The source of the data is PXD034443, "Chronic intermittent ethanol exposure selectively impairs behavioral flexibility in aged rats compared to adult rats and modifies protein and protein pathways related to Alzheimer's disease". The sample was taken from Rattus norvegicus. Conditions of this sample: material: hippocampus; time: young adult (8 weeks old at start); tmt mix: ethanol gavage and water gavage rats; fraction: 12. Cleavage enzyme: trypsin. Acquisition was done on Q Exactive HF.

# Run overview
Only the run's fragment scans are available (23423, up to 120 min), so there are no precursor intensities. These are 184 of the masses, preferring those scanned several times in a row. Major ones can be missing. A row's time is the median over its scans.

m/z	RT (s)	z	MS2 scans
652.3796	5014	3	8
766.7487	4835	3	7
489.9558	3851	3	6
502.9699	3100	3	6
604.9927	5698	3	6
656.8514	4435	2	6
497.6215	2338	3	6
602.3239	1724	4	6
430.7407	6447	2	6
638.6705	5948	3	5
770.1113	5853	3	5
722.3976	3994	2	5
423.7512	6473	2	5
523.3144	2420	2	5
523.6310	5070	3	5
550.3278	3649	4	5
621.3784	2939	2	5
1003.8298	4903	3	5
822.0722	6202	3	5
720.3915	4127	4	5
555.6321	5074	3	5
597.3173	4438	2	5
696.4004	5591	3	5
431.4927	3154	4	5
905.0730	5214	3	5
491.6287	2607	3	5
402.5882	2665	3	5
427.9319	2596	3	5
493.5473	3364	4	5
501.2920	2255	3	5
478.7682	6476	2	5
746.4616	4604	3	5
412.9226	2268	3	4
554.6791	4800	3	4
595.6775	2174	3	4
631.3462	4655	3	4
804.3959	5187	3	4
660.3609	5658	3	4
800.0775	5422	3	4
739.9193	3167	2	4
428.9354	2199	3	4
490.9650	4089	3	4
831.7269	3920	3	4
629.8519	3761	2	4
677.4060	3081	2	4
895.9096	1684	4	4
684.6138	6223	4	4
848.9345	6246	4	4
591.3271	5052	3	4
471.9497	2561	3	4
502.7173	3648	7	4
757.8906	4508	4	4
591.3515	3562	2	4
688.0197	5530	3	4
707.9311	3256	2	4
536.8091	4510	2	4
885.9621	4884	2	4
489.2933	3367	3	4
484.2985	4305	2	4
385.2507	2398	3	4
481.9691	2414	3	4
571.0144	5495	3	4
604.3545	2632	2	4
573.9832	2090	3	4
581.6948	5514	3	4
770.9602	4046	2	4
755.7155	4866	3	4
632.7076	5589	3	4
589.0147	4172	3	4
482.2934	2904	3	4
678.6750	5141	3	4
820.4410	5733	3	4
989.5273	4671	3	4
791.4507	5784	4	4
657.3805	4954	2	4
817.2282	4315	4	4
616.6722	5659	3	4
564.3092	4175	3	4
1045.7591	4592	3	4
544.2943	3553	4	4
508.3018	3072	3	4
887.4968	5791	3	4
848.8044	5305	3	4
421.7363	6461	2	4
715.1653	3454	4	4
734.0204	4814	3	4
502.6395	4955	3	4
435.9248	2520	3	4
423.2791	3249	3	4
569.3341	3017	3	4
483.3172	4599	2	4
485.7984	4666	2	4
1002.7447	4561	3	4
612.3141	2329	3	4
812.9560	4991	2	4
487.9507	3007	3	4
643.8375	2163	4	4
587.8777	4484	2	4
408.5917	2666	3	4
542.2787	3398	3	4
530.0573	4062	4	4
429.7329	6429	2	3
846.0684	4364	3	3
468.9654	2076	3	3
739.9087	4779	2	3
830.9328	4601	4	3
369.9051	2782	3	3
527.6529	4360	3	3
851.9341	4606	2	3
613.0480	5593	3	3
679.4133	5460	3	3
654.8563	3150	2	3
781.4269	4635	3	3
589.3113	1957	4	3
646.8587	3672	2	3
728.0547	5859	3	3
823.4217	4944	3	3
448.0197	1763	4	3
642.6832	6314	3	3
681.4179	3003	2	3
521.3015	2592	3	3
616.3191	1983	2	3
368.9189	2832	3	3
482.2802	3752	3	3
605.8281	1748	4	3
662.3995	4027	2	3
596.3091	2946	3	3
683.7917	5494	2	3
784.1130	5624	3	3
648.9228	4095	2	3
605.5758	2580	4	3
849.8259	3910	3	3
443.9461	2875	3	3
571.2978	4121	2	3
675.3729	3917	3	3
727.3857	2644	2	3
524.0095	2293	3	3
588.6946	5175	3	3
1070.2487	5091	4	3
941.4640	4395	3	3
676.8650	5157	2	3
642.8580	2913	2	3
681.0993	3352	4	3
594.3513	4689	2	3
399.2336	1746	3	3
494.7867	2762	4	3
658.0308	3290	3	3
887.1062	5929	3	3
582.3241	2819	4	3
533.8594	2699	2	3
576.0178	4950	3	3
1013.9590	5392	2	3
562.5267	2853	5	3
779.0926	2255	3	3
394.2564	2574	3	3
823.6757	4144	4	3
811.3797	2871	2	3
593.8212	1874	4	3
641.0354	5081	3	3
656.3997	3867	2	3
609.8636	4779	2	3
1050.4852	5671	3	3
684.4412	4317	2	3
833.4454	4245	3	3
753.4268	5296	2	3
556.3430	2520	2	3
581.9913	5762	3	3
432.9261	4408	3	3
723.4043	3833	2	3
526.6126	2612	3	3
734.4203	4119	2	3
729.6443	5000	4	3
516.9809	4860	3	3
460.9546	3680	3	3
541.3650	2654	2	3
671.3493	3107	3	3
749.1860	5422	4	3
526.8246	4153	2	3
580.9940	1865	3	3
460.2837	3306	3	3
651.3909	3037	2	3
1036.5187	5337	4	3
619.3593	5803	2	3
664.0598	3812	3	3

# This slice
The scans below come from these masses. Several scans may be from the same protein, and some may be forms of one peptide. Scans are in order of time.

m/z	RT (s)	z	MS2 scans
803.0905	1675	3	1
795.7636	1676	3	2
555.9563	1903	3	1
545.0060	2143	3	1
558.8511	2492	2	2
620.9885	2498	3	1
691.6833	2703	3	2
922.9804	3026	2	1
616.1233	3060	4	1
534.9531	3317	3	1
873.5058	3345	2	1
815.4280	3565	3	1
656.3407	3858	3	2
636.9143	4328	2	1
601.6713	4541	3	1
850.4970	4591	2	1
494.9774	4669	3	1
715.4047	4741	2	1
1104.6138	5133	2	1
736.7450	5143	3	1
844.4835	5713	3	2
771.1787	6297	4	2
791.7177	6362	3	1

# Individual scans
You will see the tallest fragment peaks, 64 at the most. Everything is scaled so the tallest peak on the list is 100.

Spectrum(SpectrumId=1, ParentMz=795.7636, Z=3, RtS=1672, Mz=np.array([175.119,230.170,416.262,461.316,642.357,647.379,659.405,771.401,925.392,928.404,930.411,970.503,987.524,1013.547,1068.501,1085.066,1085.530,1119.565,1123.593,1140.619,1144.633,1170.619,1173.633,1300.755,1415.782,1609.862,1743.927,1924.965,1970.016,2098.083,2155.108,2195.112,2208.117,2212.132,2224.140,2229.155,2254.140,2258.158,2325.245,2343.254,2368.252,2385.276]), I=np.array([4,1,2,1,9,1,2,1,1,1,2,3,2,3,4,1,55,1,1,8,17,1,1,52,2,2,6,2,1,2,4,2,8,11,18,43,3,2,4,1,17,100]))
Matched peaks: 175.119 -> y(1), 416.262 -> y(3), 642.357 -> y(5), 771.401 -> y(6), 1300.755 -> y(8), 1415.782 -> y(9), 1609.862 -> y(11), 1924.965 -> y(14), 461.316 -> b(1), 647.379 -> b(3), 970.503 -> b(6), 1085.530 -> b(7), 1743.927 -> b(10), 1970.016 -> b(12), 2098.083 -> b(13), 1068.501 -> b(7)-NH3, 2385.276 -> prec, 659.405 -> int(PK[TMTpro]E)
ID: [TMTpro]-RGEEGHDPK[TMTpro]EPEQLR, probability 99%

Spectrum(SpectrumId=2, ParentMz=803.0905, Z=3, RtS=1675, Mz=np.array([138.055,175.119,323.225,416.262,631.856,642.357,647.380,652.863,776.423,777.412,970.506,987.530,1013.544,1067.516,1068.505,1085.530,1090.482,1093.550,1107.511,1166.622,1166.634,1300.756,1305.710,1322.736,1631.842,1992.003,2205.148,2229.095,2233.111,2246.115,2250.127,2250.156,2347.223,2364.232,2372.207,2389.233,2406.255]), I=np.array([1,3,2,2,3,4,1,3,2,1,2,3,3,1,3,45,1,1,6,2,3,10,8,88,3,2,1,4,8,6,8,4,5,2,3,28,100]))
Relative to scan 1, this peptide measures about 21.98 Da heavier. The peaks in common include that scan's b(3), b(6), b(7), y(1), y(3) and y(5). Shifted by that mass: that scan's b(12) to 1992.003, y(8) to 1322.736, y(11) to 1631.842.
Matched peaks: 175.119 -> y(1), 416.262 -> y(3), 642.357 -> y(5), 1322.736 -> y(8), 1631.842 -> y(11), 647.380 -> b(3), 776.423 -> b(4), 970.506 -> b(6), 1085.530 -> b(7), 1992.003 -> b(12), 1305.710 -> y(8)-NH3, 652.863 -> y(8)-H2O++, 1067.516 -> b(7)-H2O, 1068.505 -> b(7)-NH3
ID: [TMTpro]-RGEEGHDPK[TMTpro]EPEQLR with a sodium ion in place of a proton (+21.982 Da); the site is not settled, probability 90%

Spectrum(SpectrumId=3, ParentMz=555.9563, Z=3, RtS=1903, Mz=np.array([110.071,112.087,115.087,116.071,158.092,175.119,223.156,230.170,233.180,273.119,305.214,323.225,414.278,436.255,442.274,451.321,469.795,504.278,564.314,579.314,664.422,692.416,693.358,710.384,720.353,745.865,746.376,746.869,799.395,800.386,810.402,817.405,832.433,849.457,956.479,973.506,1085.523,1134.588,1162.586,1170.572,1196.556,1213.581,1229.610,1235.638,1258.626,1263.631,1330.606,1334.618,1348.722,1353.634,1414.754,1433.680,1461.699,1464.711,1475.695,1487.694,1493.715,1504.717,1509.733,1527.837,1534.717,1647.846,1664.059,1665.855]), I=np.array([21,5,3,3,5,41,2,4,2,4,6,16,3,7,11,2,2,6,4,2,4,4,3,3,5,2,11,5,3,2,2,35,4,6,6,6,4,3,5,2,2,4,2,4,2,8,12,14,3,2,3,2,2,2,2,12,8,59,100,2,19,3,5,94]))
Matched peaks: 175.119 -> y(1), 504.278 -> y(4), 720.353 -> y(6), 817.405 -> y(7), 973.506 -> y(8), 436.255 -> b(1), 564.314 -> b(2), 693.358 -> b(3), 849.457 -> b(4), 1162.586 -> b(7), 1263.631 -> b(8), 746.376 -> b(10)++, 158.092 -> y(1)-NH3, 273.119 -> y(2)-NH3, 799.395 -> y(7)-H2O, 800.386 -> y(7)-NH3, 956.479 -> y(8)-NH3, 1085.523 -> y(9)-NH3, 1213.581 -> y(10)-NH3, 832.433 -> b(4)-NH3, 1134.588 -> a(7), 1235.638 -> a(8), 1665.855 -> prec, 112.087 -> imm. R-NH3, 305.214 -> tag ion
ID: [TMTpro]-MQERPSETIDR, probability 99%

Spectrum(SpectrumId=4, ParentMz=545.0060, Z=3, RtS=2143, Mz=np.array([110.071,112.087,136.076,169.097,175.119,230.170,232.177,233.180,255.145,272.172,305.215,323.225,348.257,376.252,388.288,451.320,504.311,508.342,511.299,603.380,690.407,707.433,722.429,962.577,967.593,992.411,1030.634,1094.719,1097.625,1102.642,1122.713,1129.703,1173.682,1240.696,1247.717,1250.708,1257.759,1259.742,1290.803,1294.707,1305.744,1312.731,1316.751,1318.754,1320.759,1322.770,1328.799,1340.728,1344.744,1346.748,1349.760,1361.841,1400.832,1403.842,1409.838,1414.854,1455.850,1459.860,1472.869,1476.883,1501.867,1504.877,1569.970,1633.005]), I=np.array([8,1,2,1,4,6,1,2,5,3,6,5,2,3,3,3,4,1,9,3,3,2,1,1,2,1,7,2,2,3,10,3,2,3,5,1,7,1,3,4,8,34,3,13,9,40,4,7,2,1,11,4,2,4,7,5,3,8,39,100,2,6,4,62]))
Matched peaks: 175.119 -> y(1), 272.172 -> y(2), 511.299 -> y(5), 1030.634 -> y(7), 1129.703 -> y(8), 1257.759 -> y(9), 376.252 -> b(1), 504.311 -> b(2), 603.380 -> b(3), 690.407 -> b(4), 1122.713 -> b(5), 1290.803 -> b(7), 1361.841 -> b(8), 255.145 -> y(2)-NH3, 348.257 -> a(1), 1094.719 -> a(5), 1633.005 -> prec, 112.087 -> imm. R-NH3, 305.215 -> tag ion
ID: [TMTpro]-AQVSK[TMTpro]PAAPR, probability 90%

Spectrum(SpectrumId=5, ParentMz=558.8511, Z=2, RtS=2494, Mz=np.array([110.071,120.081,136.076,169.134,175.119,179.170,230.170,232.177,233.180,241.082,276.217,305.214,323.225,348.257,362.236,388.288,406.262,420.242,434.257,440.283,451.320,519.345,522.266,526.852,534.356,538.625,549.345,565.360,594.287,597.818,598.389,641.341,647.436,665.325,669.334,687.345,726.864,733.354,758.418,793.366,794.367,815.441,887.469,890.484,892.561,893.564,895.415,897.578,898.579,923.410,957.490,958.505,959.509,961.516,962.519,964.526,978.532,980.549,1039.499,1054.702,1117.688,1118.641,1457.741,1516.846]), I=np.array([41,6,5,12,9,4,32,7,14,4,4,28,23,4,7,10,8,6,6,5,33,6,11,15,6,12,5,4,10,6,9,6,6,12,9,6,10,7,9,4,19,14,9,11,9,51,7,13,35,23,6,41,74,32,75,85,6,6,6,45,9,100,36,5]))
Matched peaks: -
ID: unassigned

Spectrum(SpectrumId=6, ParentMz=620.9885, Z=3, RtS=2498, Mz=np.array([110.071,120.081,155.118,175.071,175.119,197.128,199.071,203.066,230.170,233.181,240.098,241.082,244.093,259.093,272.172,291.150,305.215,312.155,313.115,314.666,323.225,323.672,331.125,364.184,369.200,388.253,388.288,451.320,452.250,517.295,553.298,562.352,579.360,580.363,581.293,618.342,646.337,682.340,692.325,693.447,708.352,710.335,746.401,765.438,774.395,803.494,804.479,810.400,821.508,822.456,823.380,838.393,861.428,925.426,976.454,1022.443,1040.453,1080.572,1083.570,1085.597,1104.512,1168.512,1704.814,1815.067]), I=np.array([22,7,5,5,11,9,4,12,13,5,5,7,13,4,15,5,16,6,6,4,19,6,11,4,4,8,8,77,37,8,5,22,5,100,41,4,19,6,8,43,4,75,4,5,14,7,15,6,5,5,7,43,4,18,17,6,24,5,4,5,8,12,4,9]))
Matched peaks: 451.320 -> y(1), 580.363 -> y(2), 693.447 -> y(3), 821.508 -> y(4), 452.250 -> b(1), 581.293 -> b(2), 710.335 -> b(3), 838.393 -> b(4), 925.426 -> b(5), 1040.453 -> b(6), 1168.512 -> b(7), 562.352 -> y(2)-H2O, 803.494 -> y(4)-H2O, 804.479 -> y(4)-NH3, 517.295 -> b(2)-CH4SO, 646.337 -> b(3)-CH4SO, 692.325 -> b(3)-H2O, 774.395 -> b(4)-CH4SO, 861.428 -> b(5)-CH4SO, 976.454 -> b(6)-CH4SO, 1022.443 -> b(6)-H2O, 1104.512 -> b(7)-CH4SO, 553.298 -> a(2), 682.340 -> a(3), 810.400 -> a(4), 175.071 -> int(SD-CO), 203.066 -> int(SD), 241.082 -> int(EE-H2O), 244.093 -> int(DQ), 259.093 -> int(EE), 313.115 -> int(QSD-H2O), 331.125 -> int(QSD), 305.215 -> tag ion
ID: [TMTpro]-M[Oxidation]EEQSDQLEK[TMTpro], probability 99%

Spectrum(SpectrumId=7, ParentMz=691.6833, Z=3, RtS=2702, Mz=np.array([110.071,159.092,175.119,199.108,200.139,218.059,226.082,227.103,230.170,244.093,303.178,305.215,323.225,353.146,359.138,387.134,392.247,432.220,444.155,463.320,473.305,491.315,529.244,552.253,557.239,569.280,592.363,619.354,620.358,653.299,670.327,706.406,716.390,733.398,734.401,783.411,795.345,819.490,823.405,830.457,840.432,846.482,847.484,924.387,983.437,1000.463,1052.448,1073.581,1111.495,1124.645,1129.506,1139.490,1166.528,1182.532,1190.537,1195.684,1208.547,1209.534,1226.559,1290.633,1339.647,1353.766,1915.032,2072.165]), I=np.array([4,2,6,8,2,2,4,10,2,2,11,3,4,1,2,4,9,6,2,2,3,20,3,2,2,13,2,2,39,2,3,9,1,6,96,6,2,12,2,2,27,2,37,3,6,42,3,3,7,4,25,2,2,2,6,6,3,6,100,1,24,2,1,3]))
Matched peaks: 175.119 -> y(1), 303.178 -> y(2), 432.220 -> y(3), 569.280 -> y(4), 670.327 -> y(5), 783.411 -> y(6), 840.432 -> y(7), 1000.463 -> y(8), 1129.506 -> y(9), 1226.559 -> y(10), 1339.647 -> y(11), 392.247 -> b(1), 491.315 -> b(2), 620.358 -> b(3), 734.401 -> b(4), 847.484 -> b(5), 1073.581 -> b(7), 1290.633 -> b(9), 552.253 -> y(4)-NH3, 653.299 -> y(5)-NH3, 823.405 -> y(7)-NH3, 983.437 -> y(8)-NH3, 1111.495 -> y(9)-H2O, 1208.547 -> y(10)-H2O, 1209.534 -> y(10)-NH3, 473.305 -> b(2)-H2O, 716.390 -> b(4)-H2O, 830.457 -> b(5)-NH3, 463.320 -> a(2), 592.363 -> a(3), 706.406 -> a(4), 819.490 -> a(5), 199.108 -> int(PE-CO), 218.059 -> int(C[Carbamidomethyl]G), 226.082 -> int(EN-H2O), 227.103 -> int(PE), 244.093 -> int(EN), 387.134 -> int(PEC[Carbamidomethyl]), 444.155 -> int(PEC[Carbamidomethyl]G), 557.239 -> int(PEC[Carbamidomethyl]GI), 110.071 -> imm. H, 305.215 -> tag ion
ID: [TMTpro]-SVENLPEC[Carbamidomethyl]GITHEQR, probability 99%

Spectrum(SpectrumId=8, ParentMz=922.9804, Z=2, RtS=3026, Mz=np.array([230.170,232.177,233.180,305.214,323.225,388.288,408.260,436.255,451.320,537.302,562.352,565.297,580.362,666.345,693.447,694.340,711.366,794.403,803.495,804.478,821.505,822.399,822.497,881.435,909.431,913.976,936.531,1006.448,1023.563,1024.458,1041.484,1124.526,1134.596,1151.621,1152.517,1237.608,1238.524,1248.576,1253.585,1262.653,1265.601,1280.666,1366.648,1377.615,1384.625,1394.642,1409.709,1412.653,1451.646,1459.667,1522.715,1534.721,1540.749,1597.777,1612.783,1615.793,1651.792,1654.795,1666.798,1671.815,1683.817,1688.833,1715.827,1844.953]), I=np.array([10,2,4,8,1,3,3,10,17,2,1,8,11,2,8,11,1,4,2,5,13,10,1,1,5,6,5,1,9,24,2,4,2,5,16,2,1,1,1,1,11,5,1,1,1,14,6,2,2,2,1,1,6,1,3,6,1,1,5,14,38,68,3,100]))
Relative to scan 6, the neutral mass is about 16.00 Da lighter. The peaks in common include scan 6's y(1), y(2), y(3) and y(4). Shifted by that mass: that scan's b(1) to 436.255, b(2) to 565.297, b(3) to 694.340, b(4) to 822.399, b(5) to 909.431.
Matched peaks: 451.320 -> y(1), 580.362 -> y(2), 693.447 -> y(3), 821.505 -> y(4), 936.531 -> y(5), 1023.563 -> y(6), 1151.621 -> y(7), 1280.666 -> y(8), 1409.709 -> y(9), 436.255 -> b(1), 565.297 -> b(2), 694.340 -> b(3), 822.399 -> b(4), 909.431 -> b(5), 1024.458 -> b(6), 1152.517 -> b(7), 1265.601 -> b(8), 1394.642 -> b(9), 562.352 -> y(2)-H2O, 803.495 -> y(4)-H2O, 804.478 -> y(4)-NH3, 1134.596 -> y(7)-NH3, 1262.653 -> y(8)-H2O, 1006.448 -> b(6)-H2O, 1248.576 -> b(8)-NH3, 1377.615 -> b(9)-NH3, 408.260 -> a(1), 537.302 -> a(2), 666.345 -> a(3), 794.403 -> a(4), 881.435 -> a(5), 1124.526 -> a(7), 1237.608 -> a(8), 1366.648 -> a(9), 913.976 -> prec-H2O++, 1844.953 -> prec, 305.214 -> tag ion
ID: [TMTpro]-MEEQSDQLEK[TMTpro], probability 99%

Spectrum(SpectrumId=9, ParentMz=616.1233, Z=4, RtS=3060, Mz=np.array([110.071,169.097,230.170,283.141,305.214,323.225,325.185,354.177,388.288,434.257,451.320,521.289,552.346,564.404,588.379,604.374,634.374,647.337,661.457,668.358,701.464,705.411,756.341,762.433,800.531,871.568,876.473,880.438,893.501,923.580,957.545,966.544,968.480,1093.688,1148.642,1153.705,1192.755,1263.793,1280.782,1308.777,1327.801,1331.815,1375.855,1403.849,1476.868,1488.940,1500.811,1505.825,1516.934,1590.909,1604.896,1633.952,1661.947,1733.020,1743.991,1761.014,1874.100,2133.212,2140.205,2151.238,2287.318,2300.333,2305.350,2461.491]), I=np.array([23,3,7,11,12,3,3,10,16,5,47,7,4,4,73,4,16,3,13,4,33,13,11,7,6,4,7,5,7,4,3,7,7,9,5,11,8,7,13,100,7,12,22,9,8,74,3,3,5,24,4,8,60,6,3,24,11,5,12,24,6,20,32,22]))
Matched peaks: 451.320 -> y(1), 588.379 -> y(2), 701.464 -> y(3), 800.531 -> y(4), 871.568 -> y(5), 1153.705 -> y(8), 434.257 -> b(1), 521.289 -> b(2), 634.374 -> b(3), 705.411 -> b(4), 762.433 -> b(5), 876.473 -> b(6), 1308.777 -> b(7), 1476.868 -> b(9), 1590.909 -> b(10), 1661.947 -> b(11), 1761.014 -> b(12), 1874.100 -> b(13), 1743.991 -> b(12)-NH3, 1280.782 -> a(7), 1633.952 -> a(11), 1733.020 -> a(12), 169.097 -> int(PA), 283.141 -> int(PAN), 354.177 -> int(PANA), 604.374 -> int(GNK[TMTpro]), 110.071 -> imm. H, 305.214 -> tag ion
ID: [TMTpro]-ESLAGNK[TMTpro]PANAVLHK[TMTpro], probability 99%

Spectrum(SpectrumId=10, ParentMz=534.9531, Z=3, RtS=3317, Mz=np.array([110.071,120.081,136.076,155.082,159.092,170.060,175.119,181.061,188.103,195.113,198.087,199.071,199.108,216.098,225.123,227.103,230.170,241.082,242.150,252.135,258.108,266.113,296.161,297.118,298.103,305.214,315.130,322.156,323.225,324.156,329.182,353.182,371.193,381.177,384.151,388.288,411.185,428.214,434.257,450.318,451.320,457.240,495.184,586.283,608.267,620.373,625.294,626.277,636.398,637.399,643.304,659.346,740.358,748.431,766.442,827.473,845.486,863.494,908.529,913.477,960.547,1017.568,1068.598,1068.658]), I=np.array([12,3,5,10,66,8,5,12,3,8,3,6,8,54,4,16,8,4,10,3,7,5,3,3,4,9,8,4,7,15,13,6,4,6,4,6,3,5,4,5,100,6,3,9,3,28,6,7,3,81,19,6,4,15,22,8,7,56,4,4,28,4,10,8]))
Matched peaks: 451.320 -> y(1), 637.399 -> y(2), 766.442 -> y(3), 863.494 -> y(4), 960.547 -> y(5), 1017.568 -> y(6), 216.098 -> b(2), 329.182 -> b(3), 457.240 -> b(4), 586.283 -> b(5), 643.304 -> b(6), 740.358 -> b(7), 620.373 -> y(2)-NH3, 748.431 -> y(3)-H2O, 845.486 -> y(4)-H2O, 198.087 -> b(2)-H2O, 199.071 -> b(2)-NH3, 625.294 -> b(6)-H2O, 626.277 -> b(6)-NH3, 188.103 -> a(2), 155.082 -> int(GP), 195.113 -> int(PP), 199.108 -> int(PE-CO), 227.103 -> int(PE), 242.150 -> int(QL), 252.135 -> int(GPP), 258.108 -> int(QE), 297.118 -> int(QEG-H2O), 315.130 -> int(QEG), 324.156 -> int(PPE), 353.182 -> int(LQE-H2O), 371.193 -> int(LQE), 381.177 -> int(EGPP), 428.214 -> int(LQEG), 159.092 -> imm. W, 305.214 -> tag ion
ID: SQLQEGPPEWK[TMTpro], probability 99%

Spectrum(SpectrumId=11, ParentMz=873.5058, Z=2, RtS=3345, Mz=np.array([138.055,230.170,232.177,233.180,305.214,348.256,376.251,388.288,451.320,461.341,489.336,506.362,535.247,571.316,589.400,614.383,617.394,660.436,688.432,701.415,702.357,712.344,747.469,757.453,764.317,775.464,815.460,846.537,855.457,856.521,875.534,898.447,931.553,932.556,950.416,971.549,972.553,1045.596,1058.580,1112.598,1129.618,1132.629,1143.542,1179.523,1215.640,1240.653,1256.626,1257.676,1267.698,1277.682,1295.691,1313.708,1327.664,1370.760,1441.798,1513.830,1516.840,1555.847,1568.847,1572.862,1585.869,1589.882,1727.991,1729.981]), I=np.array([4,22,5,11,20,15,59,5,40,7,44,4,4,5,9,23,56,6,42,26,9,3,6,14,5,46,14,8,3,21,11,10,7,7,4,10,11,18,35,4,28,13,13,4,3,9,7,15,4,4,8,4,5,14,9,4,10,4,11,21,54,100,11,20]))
Matched peaks: 451.320 -> y(1), 614.383 -> y(2), 701.415 -> y(3), 815.460 -> y(4), 971.549 -> y(6), 1058.580 -> y(7), 1129.618 -> y(8), 1257.676 -> y(9), 1370.760 -> y(10), 376.251 -> b(1), 489.336 -> b(2), 617.394 -> b(3), 688.432 -> b(4), 775.464 -> b(5), 931.553 -> b(7), 1045.596 -> b(8), 1132.629 -> b(9), 1295.691 -> b(10), 855.457 -> y(5)-NH3, 1112.598 -> y(8)-NH3, 1240.653 -> y(9)-NH3, 757.453 -> b(5)-H2O, 856.521 -> b(6)-H2O, 1277.682 -> b(10)-H2O, 348.256 -> a(1), 461.341 -> a(2), 589.400 -> a(3), 660.436 -> a(4), 747.469 -> a(5), 1267.698 -> a(10), 305.214 -> tag ion, 932.556 -> b(7) M+1, 972.553 -> y(6) M+1
ID: [TMTpro]-ALQASVGNSYK[TMTpro], probability 99%

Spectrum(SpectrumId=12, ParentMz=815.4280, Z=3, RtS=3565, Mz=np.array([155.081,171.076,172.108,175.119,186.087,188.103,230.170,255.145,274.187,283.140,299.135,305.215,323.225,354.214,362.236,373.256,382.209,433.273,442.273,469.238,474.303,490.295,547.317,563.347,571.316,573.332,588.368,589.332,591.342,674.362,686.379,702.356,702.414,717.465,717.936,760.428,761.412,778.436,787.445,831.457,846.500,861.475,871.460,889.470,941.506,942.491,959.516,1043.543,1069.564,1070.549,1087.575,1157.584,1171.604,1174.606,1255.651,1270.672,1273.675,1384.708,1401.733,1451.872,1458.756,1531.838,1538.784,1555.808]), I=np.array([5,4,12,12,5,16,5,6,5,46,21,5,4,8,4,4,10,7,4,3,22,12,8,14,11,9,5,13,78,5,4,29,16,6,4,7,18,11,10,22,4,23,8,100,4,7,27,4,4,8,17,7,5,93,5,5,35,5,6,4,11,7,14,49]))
Matched peaks: 175.119 -> y(1), 274.187 -> y(2), 373.256 -> y(3), 474.303 -> y(4), 589.332 -> y(5), 702.414 -> y(6), 831.457 -> y(7), 959.516 -> y(8), 1087.575 -> y(9), 1174.606 -> y(10), 1273.675 -> y(11), 1401.733 -> y(12), 1458.756 -> y(13), 1555.808 -> y(14), 362.236 -> b(1), 433.273 -> b(2), 490.295 -> b(3), 591.342 -> b(4), 761.412 -> b(6), 889.470 -> b(7), 1043.543 -> b(9), 1171.604 -> b(10), 1270.672 -> b(11), 571.316 -> y(5)-H2O, 941.506 -> y(8)-H2O, 942.491 -> y(8)-NH3, 1069.564 -> y(9)-H2O, 1070.549 -> y(9)-NH3, 1157.584 -> y(10)-NH3, 1384.708 -> y(12)-NH3, 1538.784 -> y(14)-NH3, 573.332 -> b(4)-H2O, 686.379 -> b(5)-H2O, 871.460 -> b(7)-H2O, 563.347 -> a(4), 861.475 -> a(7), 155.081 -> int(PG), 171.076 -> int(P[Oxidation]G), 186.087 -> int(GQ), 283.140 -> int(GQP), 299.135 -> int(P[Oxidation]GQ), 382.209 -> int(PGQV), 469.238 -> int(PGQVS), 305.215 -> tag ion
ID: [TMTpro]-GAGTP[Oxidation]GQPGQVSQQELDTVVR, probability 75%

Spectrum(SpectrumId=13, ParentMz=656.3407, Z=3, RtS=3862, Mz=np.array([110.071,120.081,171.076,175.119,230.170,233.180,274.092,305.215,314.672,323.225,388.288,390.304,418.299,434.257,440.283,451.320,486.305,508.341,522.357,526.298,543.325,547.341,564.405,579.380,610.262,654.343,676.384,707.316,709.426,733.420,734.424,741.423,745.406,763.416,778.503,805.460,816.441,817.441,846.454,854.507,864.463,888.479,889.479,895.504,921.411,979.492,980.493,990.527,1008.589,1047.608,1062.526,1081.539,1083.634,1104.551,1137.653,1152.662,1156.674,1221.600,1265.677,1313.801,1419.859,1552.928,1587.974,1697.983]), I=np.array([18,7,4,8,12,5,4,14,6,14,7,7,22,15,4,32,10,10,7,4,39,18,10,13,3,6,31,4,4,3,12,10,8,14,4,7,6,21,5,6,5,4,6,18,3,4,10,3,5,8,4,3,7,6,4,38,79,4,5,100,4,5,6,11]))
Matched peaks: 175.119 -> y(1), 486.305 -> y(4), 543.325 -> y(5), 816.441 -> y(7), 434.257 -> b(1), 547.341 -> b(2), 676.384 -> b(3), 763.416 -> b(4), 864.463 -> b(5), 979.492 -> b(6), 526.298 -> y(5)-NH3, 745.406 -> b(4)-H2O, 846.454 -> b(5)-H2O, 1062.526 -> b(7)-H2O, 305.215 -> tag ion
ID: [TMTpro]-EIESTDTAC[Carbamidomethyl]IGPTLR, probability 99%

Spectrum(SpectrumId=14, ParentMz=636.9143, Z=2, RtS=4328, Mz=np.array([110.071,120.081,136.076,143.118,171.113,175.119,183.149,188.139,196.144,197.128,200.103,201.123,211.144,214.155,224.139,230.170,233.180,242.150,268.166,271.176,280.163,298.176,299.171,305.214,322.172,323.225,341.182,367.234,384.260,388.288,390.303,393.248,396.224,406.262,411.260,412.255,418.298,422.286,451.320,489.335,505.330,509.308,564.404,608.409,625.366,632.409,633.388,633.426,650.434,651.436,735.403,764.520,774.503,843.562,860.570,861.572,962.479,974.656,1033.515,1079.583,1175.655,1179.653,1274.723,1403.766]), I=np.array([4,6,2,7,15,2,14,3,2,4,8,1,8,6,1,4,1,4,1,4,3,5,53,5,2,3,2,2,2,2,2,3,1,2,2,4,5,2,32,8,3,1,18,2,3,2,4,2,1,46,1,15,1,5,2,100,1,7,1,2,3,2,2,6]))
Matched peaks: 451.320 -> y(1), 564.404 -> y(2), 651.436 -> y(3), 764.520 -> y(4), 861.572 -> y(5), 974.656 -> y(6), 171.113 -> b(2), 299.171 -> b(3), 412.255 -> b(4), 509.308 -> b(5), 633.426 -> y(3)-H2O, 843.562 -> y(5)-H2O, 422.286 -> y(5)-H2O++, 143.118 -> a(2), 271.176 -> a(3), 384.260 -> a(4), 183.149 -> int(LP-CO), 200.103 -> int(AQ), 201.123 -> int(LS), 211.144 -> int(LP), 214.155 -> int(QL-CO), 242.150 -> int(QL), 280.163 -> int(PLS-H2O), 298.176 -> int(PLS), 411.260 -> int(LPLS), 305.214 -> tag ion
ID: VAQLPLSLK[TMTpro], probability 99%

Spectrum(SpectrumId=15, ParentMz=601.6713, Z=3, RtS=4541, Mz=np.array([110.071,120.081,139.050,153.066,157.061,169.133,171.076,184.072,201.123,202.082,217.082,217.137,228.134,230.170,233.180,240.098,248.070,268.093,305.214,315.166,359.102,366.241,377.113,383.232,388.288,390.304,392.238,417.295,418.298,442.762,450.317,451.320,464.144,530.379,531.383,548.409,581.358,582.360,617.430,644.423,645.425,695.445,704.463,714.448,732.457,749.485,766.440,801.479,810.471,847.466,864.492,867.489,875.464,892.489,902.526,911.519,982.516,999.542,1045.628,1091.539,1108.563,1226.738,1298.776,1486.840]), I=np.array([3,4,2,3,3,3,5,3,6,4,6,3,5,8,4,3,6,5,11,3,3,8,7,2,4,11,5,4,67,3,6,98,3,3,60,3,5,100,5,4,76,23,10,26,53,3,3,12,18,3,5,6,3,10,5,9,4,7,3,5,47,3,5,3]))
Matched peaks: 451.320 -> y(1), 582.360 -> y(2), 695.445 -> y(3), 810.471 -> y(4), 911.519 -> y(5), 418.298 -> b(1), 531.383 -> b(2), 645.425 -> b(3), 732.457 -> b(4), 892.489 -> b(5), 1108.563 -> b(7), 714.448 -> b(4)-H2O, 875.464 -> b(5)-NH3, 1091.539 -> b(7)-NH3, 390.304 -> a(1), 617.430 -> a(3), 704.463 -> a(4), 864.492 -> a(5), 184.072 -> int(NS-H2O), 202.082 -> int(NS), 217.082 -> int(TD), 228.134 -> int(LN), 248.070 -> int(SC[Carbamidomethyl]), 315.166 -> int(LNS), 359.102 -> int(C[Carbamidomethyl]TD-H2O), 377.113 -> int(C[Carbamidomethyl]TD), 464.144 -> int(SC[Carbamidomethyl]TD), 305.214 -> tag ion
ID: [TMTpro]-ILNSC[Carbamidomethyl]TDLMK[TMTpro], probability 99%

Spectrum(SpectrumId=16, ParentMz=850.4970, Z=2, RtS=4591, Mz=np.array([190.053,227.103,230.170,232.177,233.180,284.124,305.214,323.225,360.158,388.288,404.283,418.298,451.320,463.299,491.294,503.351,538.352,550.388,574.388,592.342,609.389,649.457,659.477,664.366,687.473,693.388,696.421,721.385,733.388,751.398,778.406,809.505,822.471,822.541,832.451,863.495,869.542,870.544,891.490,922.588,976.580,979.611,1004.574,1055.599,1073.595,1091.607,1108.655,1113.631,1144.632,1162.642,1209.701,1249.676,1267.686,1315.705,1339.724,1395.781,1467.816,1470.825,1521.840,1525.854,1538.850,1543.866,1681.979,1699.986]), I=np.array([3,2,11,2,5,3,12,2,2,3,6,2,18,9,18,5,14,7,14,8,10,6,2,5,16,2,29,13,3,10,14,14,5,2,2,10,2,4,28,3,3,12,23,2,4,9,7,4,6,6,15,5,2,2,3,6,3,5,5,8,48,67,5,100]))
Matched peaks: 451.320 -> y(1), 538.352 -> y(2), 609.389 -> y(3), 696.421 -> y(4), 809.505 -> y(5), 922.588 -> y(6), 979.611 -> y(7), 1108.655 -> y(8), 1209.701 -> y(9), 491.294 -> b(1), 592.342 -> b(2), 721.385 -> b(3), 778.406 -> b(4), 891.490 -> b(5), 1004.574 -> b(6), 1091.607 -> b(7), 1162.642 -> b(8), 1249.676 -> b(9), 1073.595 -> b(7)-H2O, 1144.632 -> b(8)-H2O, 463.299 -> a(1), 693.388 -> a(3), 863.495 -> a(5), 976.580 -> a(6), 1699.986 -> prec, 305.214 -> tag ion
ID: [TMTpro]-WTEGLISASK[TMTpro], probability 99%

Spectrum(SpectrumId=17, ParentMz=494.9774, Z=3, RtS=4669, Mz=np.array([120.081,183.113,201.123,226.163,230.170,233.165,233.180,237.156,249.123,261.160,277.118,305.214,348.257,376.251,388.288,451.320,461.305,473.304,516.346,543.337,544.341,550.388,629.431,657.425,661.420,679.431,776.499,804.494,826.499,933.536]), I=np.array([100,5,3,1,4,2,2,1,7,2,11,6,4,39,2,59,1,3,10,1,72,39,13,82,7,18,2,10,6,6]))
Matched peaks: 451.320 -> y(1), 226.163 -> y(1)++, 550.388 -> y(2), 679.431 -> y(3), 826.499 -> y(4), 376.251 -> b(1), 473.304 -> b(2), 544.341 -> b(3), 657.425 -> b(4), 804.494 -> b(5), 933.536 -> b(6), 661.420 -> y(3)-H2O, 348.257 -> a(1), 516.346 -> a(3), 629.431 -> a(4), 776.499 -> a(5), 233.165 -> int(LF-CO), 249.123 -> int(FE-CO), 261.160 -> int(LF), 277.118 -> int(FE), 120.081 -> imm. F, 305.214 -> tag ion
ID: [TMTpro]-APALFEVK[TMTpro], probability 99%

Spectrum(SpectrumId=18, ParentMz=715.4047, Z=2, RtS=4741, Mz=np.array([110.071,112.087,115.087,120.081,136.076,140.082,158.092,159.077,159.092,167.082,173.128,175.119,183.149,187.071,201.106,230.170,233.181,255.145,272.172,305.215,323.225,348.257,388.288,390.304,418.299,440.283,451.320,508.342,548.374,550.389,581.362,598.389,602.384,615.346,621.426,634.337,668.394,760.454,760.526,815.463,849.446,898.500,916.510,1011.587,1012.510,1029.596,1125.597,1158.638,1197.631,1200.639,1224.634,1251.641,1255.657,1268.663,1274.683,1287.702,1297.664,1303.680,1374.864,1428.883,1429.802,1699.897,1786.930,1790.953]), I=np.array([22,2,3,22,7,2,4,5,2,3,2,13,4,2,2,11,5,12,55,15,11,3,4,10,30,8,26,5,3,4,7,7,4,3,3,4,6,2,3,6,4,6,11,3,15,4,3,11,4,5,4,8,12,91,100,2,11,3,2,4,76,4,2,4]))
Matched peaks: 175.119 -> y(1), 272.172 -> y(2), 615.346 -> y(5), 849.446 -> y(7), 1012.510 -> y(8), 418.299 -> b(1), 581.362 -> b(2), 668.394 -> b(3), 815.463 -> b(4), 916.510 -> b(5), 1029.596 -> b(6), 1158.638 -> b(7), 158.092 -> y(1)-NH3, 255.145 -> y(2)-NH3, 898.500 -> b(5)-H2O, 1011.587 -> b(6)-H2O, 390.304 -> a(1), 1429.802 -> prec, 112.087 -> imm. R-NH3, 120.081 -> imm. F, 136.076 -> imm. Y, 305.215 -> tag ion
ID: [TMTpro]-IYSFTLEPR, probability 99%

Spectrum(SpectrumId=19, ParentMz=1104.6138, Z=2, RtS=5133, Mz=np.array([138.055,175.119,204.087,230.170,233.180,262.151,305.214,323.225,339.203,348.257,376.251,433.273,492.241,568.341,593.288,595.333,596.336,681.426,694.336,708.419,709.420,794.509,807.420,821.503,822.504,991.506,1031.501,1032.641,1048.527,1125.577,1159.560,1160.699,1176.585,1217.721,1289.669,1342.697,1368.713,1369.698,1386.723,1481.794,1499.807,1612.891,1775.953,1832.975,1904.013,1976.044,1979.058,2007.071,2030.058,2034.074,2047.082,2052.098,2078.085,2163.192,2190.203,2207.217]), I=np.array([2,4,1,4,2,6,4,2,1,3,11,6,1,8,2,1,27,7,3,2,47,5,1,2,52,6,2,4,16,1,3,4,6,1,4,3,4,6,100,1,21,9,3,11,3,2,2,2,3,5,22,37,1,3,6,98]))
Matched peaks: 175.119 -> y(1), 262.151 -> y(2), 492.241 -> y(4), 593.288 -> y(5), 694.336 -> y(6), 807.420 -> y(7), 991.506 -> y(9), 1048.527 -> y(10), 1176.585 -> y(11), 1289.669 -> y(12), 1386.723 -> y(13), 1499.807 -> y(14), 1612.891 -> y(15), 1775.953 -> y(16), 1832.975 -> y(17), 376.251 -> b(1), 433.273 -> b(2), 596.336 -> b(3), 709.420 -> b(4), 822.504 -> b(5), 1032.641 -> b(7), 1160.699 -> b(8), 1217.721 -> b(9), 1031.501 -> y(10)-NH3, 1159.560 -> y(11)-NH3, 1368.713 -> y(13)-H2O, 1369.698 -> y(13)-NH3, 1481.794 -> y(14)-H2O, 348.257 -> a(1), 568.341 -> a(3), 681.426 -> a(4), 794.509 -> a(5), 339.203 -> int(PLQ), 305.214 -> tag ion
ID: [TMTpro]-AGYIIPLQGPSLTTTESR, probability 99%

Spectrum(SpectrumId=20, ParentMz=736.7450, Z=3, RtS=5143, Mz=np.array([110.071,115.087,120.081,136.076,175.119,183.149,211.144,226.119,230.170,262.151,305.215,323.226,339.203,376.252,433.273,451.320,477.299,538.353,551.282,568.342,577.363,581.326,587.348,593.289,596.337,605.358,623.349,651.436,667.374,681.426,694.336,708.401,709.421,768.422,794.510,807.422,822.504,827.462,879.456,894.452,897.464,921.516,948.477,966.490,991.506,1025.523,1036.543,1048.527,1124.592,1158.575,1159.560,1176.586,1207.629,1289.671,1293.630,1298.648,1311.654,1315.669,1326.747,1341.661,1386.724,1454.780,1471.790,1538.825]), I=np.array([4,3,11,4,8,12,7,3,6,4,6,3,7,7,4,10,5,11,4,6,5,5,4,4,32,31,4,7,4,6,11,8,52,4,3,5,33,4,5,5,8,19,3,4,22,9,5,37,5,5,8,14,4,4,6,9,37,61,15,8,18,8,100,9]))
Same neutral mass as scan 19, at another charge and at about the same time. The peaks in common include that scan's y(5), y(6), y(7), y(9), y(10), y(11), y(12) and y(13).
Matched peaks: 175.119 -> y(1), 262.151 -> y(2), 593.289 -> y(5), 694.336 -> y(6), 807.422 -> y(7), 894.452 -> y(8), 991.506 -> y(9), 1048.527 -> y(10), 1176.586 -> y(11), 1289.671 -> y(12), 1386.724 -> y(13), 376.252 -> b(1), 433.273 -> b(2), 596.337 -> b(3), 709.421 -> b(4), 822.504 -> b(5), 1158.575 -> y(11)-H2O, 1159.560 -> y(11)-NH3, 568.342 -> a(3), 681.426 -> a(4), 794.510 -> a(5), 339.203 -> int(PLQ), 136.076 -> imm. Y, 305.215 -> tag ion
ID: [TMTpro]-AGYIIPLQGPSLTTTESR, probability 99%

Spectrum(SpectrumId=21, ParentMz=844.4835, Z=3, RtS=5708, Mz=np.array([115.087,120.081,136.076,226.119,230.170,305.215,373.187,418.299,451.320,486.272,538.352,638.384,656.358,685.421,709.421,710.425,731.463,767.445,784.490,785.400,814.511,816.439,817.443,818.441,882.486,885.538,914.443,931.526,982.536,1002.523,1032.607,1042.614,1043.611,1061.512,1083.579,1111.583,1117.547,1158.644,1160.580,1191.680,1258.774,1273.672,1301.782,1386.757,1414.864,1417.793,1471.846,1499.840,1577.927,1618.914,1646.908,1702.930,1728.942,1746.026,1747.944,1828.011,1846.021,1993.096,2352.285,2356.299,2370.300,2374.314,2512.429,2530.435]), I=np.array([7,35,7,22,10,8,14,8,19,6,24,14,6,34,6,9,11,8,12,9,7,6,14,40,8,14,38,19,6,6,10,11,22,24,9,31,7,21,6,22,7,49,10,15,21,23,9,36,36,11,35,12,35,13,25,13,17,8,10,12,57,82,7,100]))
Matched peaks: 451.320 -> y(1), 538.352 -> y(2), 685.421 -> y(3), 784.490 -> y(4), 885.538 -> y(5), 1032.607 -> y(6), 1258.774 -> y(8), 1043.611 -> b(7), 1158.644 -> b(8), 1273.672 -> b(9), 1386.757 -> b(10), 1499.840 -> b(11), 1646.908 -> b(12), 1747.944 -> b(13), 814.511 -> b(5)-NH3, 1471.846 -> a(11), 1618.914 -> a(12), 120.081 -> imm. F, 305.215 -> tag ion
ID: [TMTpro]-TLGVRPDDDLLFTVFSK[TMTpro], probability 98%

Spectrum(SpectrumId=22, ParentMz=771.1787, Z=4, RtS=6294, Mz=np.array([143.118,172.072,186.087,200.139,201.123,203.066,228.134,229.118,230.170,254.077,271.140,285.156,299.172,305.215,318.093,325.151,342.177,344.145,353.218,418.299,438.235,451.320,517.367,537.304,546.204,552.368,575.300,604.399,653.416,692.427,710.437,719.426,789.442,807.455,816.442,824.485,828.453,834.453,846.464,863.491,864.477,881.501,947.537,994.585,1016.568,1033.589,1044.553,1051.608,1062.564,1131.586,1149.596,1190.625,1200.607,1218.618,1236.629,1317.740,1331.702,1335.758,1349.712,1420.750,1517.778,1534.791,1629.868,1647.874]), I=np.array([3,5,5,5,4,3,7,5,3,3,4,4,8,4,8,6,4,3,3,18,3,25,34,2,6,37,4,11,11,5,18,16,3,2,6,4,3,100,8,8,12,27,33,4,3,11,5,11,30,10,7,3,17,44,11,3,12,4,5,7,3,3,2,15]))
Matched peaks: 451.320 -> y(1), 552.368 -> y(2), 653.416 -> y(3), 710.437 -> y(4), 824.485 -> y(5), 881.501 -> y(6), 994.585 -> y(7), 1051.608 -> y(8), 1335.758 -> y(11), 418.299 -> b(1), 517.367 -> b(2), 604.399 -> b(3), 719.426 -> b(4), 834.453 -> b(5), 947.537 -> b(6), 1062.564 -> b(7), 1149.596 -> b(8), 1236.629 -> b(9), 1349.712 -> b(10), 1420.750 -> b(11), 1534.791 -> b(12), 1647.874 -> b(13), 692.427 -> y(4)-H2O, 807.455 -> y(5)-NH3, 863.491 -> y(6)-H2O, 864.477 -> y(6)-NH3, 1033.589 -> y(8)-H2O, 1317.740 -> y(11)-H2O, 816.442 -> b(5)-H2O, 1044.553 -> b(7)-H2O, 1131.586 -> b(8)-H2O, 1218.618 -> b(9)-H2O, 1331.702 -> b(10)-H2O, 1517.778 -> b(12)-NH3, 1629.868 -> b(13)-H2O, 172.072 -> int(GN), 186.087 -> int(AN), 200.139 -> int(NL-CO), 201.123 -> int(SL), 203.066 -> int(SD), 228.134 -> int(NL), 229.118 -> int(DL), 271.140 -> int(VGN), 285.156 -> int(GNL), 299.172 -> int(LAN), 318.093 -> int(SDD), 342.177 -> int(GNLG), 344.145 -> int(DDL), 305.215 -> tag ion
ID: [TMTpro]-LVSDDLDSSLANLVGNLGIGNGTTK[TMTpro], probability 99%

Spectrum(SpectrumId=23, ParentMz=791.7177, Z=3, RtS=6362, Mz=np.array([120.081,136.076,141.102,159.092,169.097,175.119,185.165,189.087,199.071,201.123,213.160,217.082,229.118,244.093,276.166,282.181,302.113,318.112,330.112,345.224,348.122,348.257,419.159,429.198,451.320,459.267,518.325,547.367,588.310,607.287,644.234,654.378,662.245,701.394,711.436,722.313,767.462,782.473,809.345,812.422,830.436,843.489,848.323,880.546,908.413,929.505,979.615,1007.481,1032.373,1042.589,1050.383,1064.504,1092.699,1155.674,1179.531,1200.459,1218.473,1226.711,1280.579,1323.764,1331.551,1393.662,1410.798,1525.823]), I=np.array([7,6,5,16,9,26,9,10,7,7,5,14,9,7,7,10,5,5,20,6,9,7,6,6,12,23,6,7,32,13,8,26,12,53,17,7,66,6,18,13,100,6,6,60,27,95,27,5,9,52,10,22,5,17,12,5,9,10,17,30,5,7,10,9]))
Matched peaks: 175.119 -> y(1), 345.224 -> y(3), 459.267 -> y(4), 588.310 -> y(5), 701.394 -> y(6), 830.436 -> y(7), 929.505 -> y(8), 1042.589 -> y(9), 1155.674 -> y(10), 1226.711 -> y(11), 1323.764 -> y(12), 1410.798 -> y(13), 1525.823 -> y(14), 217.082 -> b(2), 348.122 -> b(3), 419.159 -> b(4), 662.245 -> b(7), 848.323 -> b(8), 1050.383 -> b(10), 1218.473 -> b(12), 1331.551 -> b(13), 812.422 -> y(7)-H2O, 199.071 -> b(2)-H2O, 330.112 -> b(3)-H2O, 644.234 -> b(7)-H2O, 1032.373 -> b(10)-H2O, 1200.459 -> b(12)-H2O, 189.087 -> a(2), 141.102 -> int(PA-CO), 169.097 -> int(PA), 185.165 -> int(LV-CO), 201.123 -> int(VE-CO), 213.160 -> int(LV), 229.118 -> int(VE), 244.093 -> int(EN), 282.181 -> int(PAL), 302.113 -> int(WD), 318.112 -> int(MAD), 159.092 -> imm. W
ID: DTMADGAWDSPALLVELENAVR, probability 99%

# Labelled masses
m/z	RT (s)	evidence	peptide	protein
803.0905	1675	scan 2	[TMTpro]-RGEEGHDPK[TMTpro]EPEQLR and a sodium ion in place of a proton (+21.982 Da), position not fixed by the fragments	Hnrnpa3
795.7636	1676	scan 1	[TMTpro]-RGEEGHDPK[TMTpro]EPEQLR	Hnrnpa3
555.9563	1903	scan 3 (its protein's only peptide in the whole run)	[TMTpro]-MQERPSETIDR	Nol3 (rests on one peptide)
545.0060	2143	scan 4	[TMTpro]-AQVSK[TMTpro]PAAPR	Ttbk1
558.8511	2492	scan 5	unknown	-
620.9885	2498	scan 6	[TMTpro]-M[Oxidation]EEQSDQLEK[TMTpro]	Hip1r
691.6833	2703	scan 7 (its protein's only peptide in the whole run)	[TMTpro]-SVENLPEC[Carbamidomethyl]GITHEQR	Pi4kb (rests on one peptide)
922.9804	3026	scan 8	[TMTpro]-MEEQSDQLEK[TMTpro]	Hip1r
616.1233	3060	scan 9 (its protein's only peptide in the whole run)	[TMTpro]-ESLAGNK[TMTpro]PANAVLHK[TMTpro]	Chd5 (rests on one peptide)
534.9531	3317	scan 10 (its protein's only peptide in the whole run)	SQLQEGPPEWK[TMTpro]	Fga (rests on one peptide)
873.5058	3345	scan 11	[TMTpro]-ALQASVGNSYK[TMTpro]	Lamp1
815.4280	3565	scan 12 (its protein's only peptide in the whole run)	[TMTpro]-GAGTP[Oxidation]GQPGQVSQQELDTVVR (uncertain)	Lman1, if the peptide is right (rests on one peptide)
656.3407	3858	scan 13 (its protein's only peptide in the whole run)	[TMTpro]-EIESTDTAC[Carbamidomethyl]IGPTLR	Exoc6b (rests on one peptide)
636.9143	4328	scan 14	VAQLPLSLK[TMTpro]	Nptxr
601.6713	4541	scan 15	[TMTpro]-ILNSC[Carbamidomethyl]TDLMK[TMTpro]	Hip1r
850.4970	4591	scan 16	[TMTpro]-WTEGLISASK[TMTpro]	Hip1r
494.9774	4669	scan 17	[TMTpro]-APALFEVK[TMTpro]	Lamp1
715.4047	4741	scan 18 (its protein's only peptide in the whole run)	[TMTpro]-IYSFTLEPR	Nat1 (or a close relative) (rests on one peptide)
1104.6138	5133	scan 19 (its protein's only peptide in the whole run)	[TMTpro]-AGYIIPLQGPSLTTTESR	Gaa (rests on one peptide)
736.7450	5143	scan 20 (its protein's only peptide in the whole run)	[TMTpro]-AGYIIPLQGPSLTTTESR	Gaa (rests on one peptide)
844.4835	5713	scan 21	[TMTpro]-TLGVRPDDDLLFTVFSK[TMTpro]	Plxna4
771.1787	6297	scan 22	[TMTpro]-LVSDDLDSSLANLVGNLGIGNGTTK[TMTpro]	Picalm
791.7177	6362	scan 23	DTMADGAWDSPALLVELENAVR	Nptxr

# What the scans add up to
- Scans 6, 8, 15 and 16: 3 peptides of Huntingtin-interacting protein 1-related protein (Hip1r, Q99PW9). These scans cover residues 519-528, 834-843 and 879-888 of its 1079 residues.
- Scans 11 and 17: 2 peptides of Lysosome-associated membrane glycoprotein 1 (Lamp1, P14562). These scans cover residues 22-29 and 317-327 of its 407 residues.
- Scans 14 and 23: 2 peptides of Neuronal pentraxin receptor (Nptxr, O35764). These scans cover residues 172-193 and 361-369 of its 494 residues.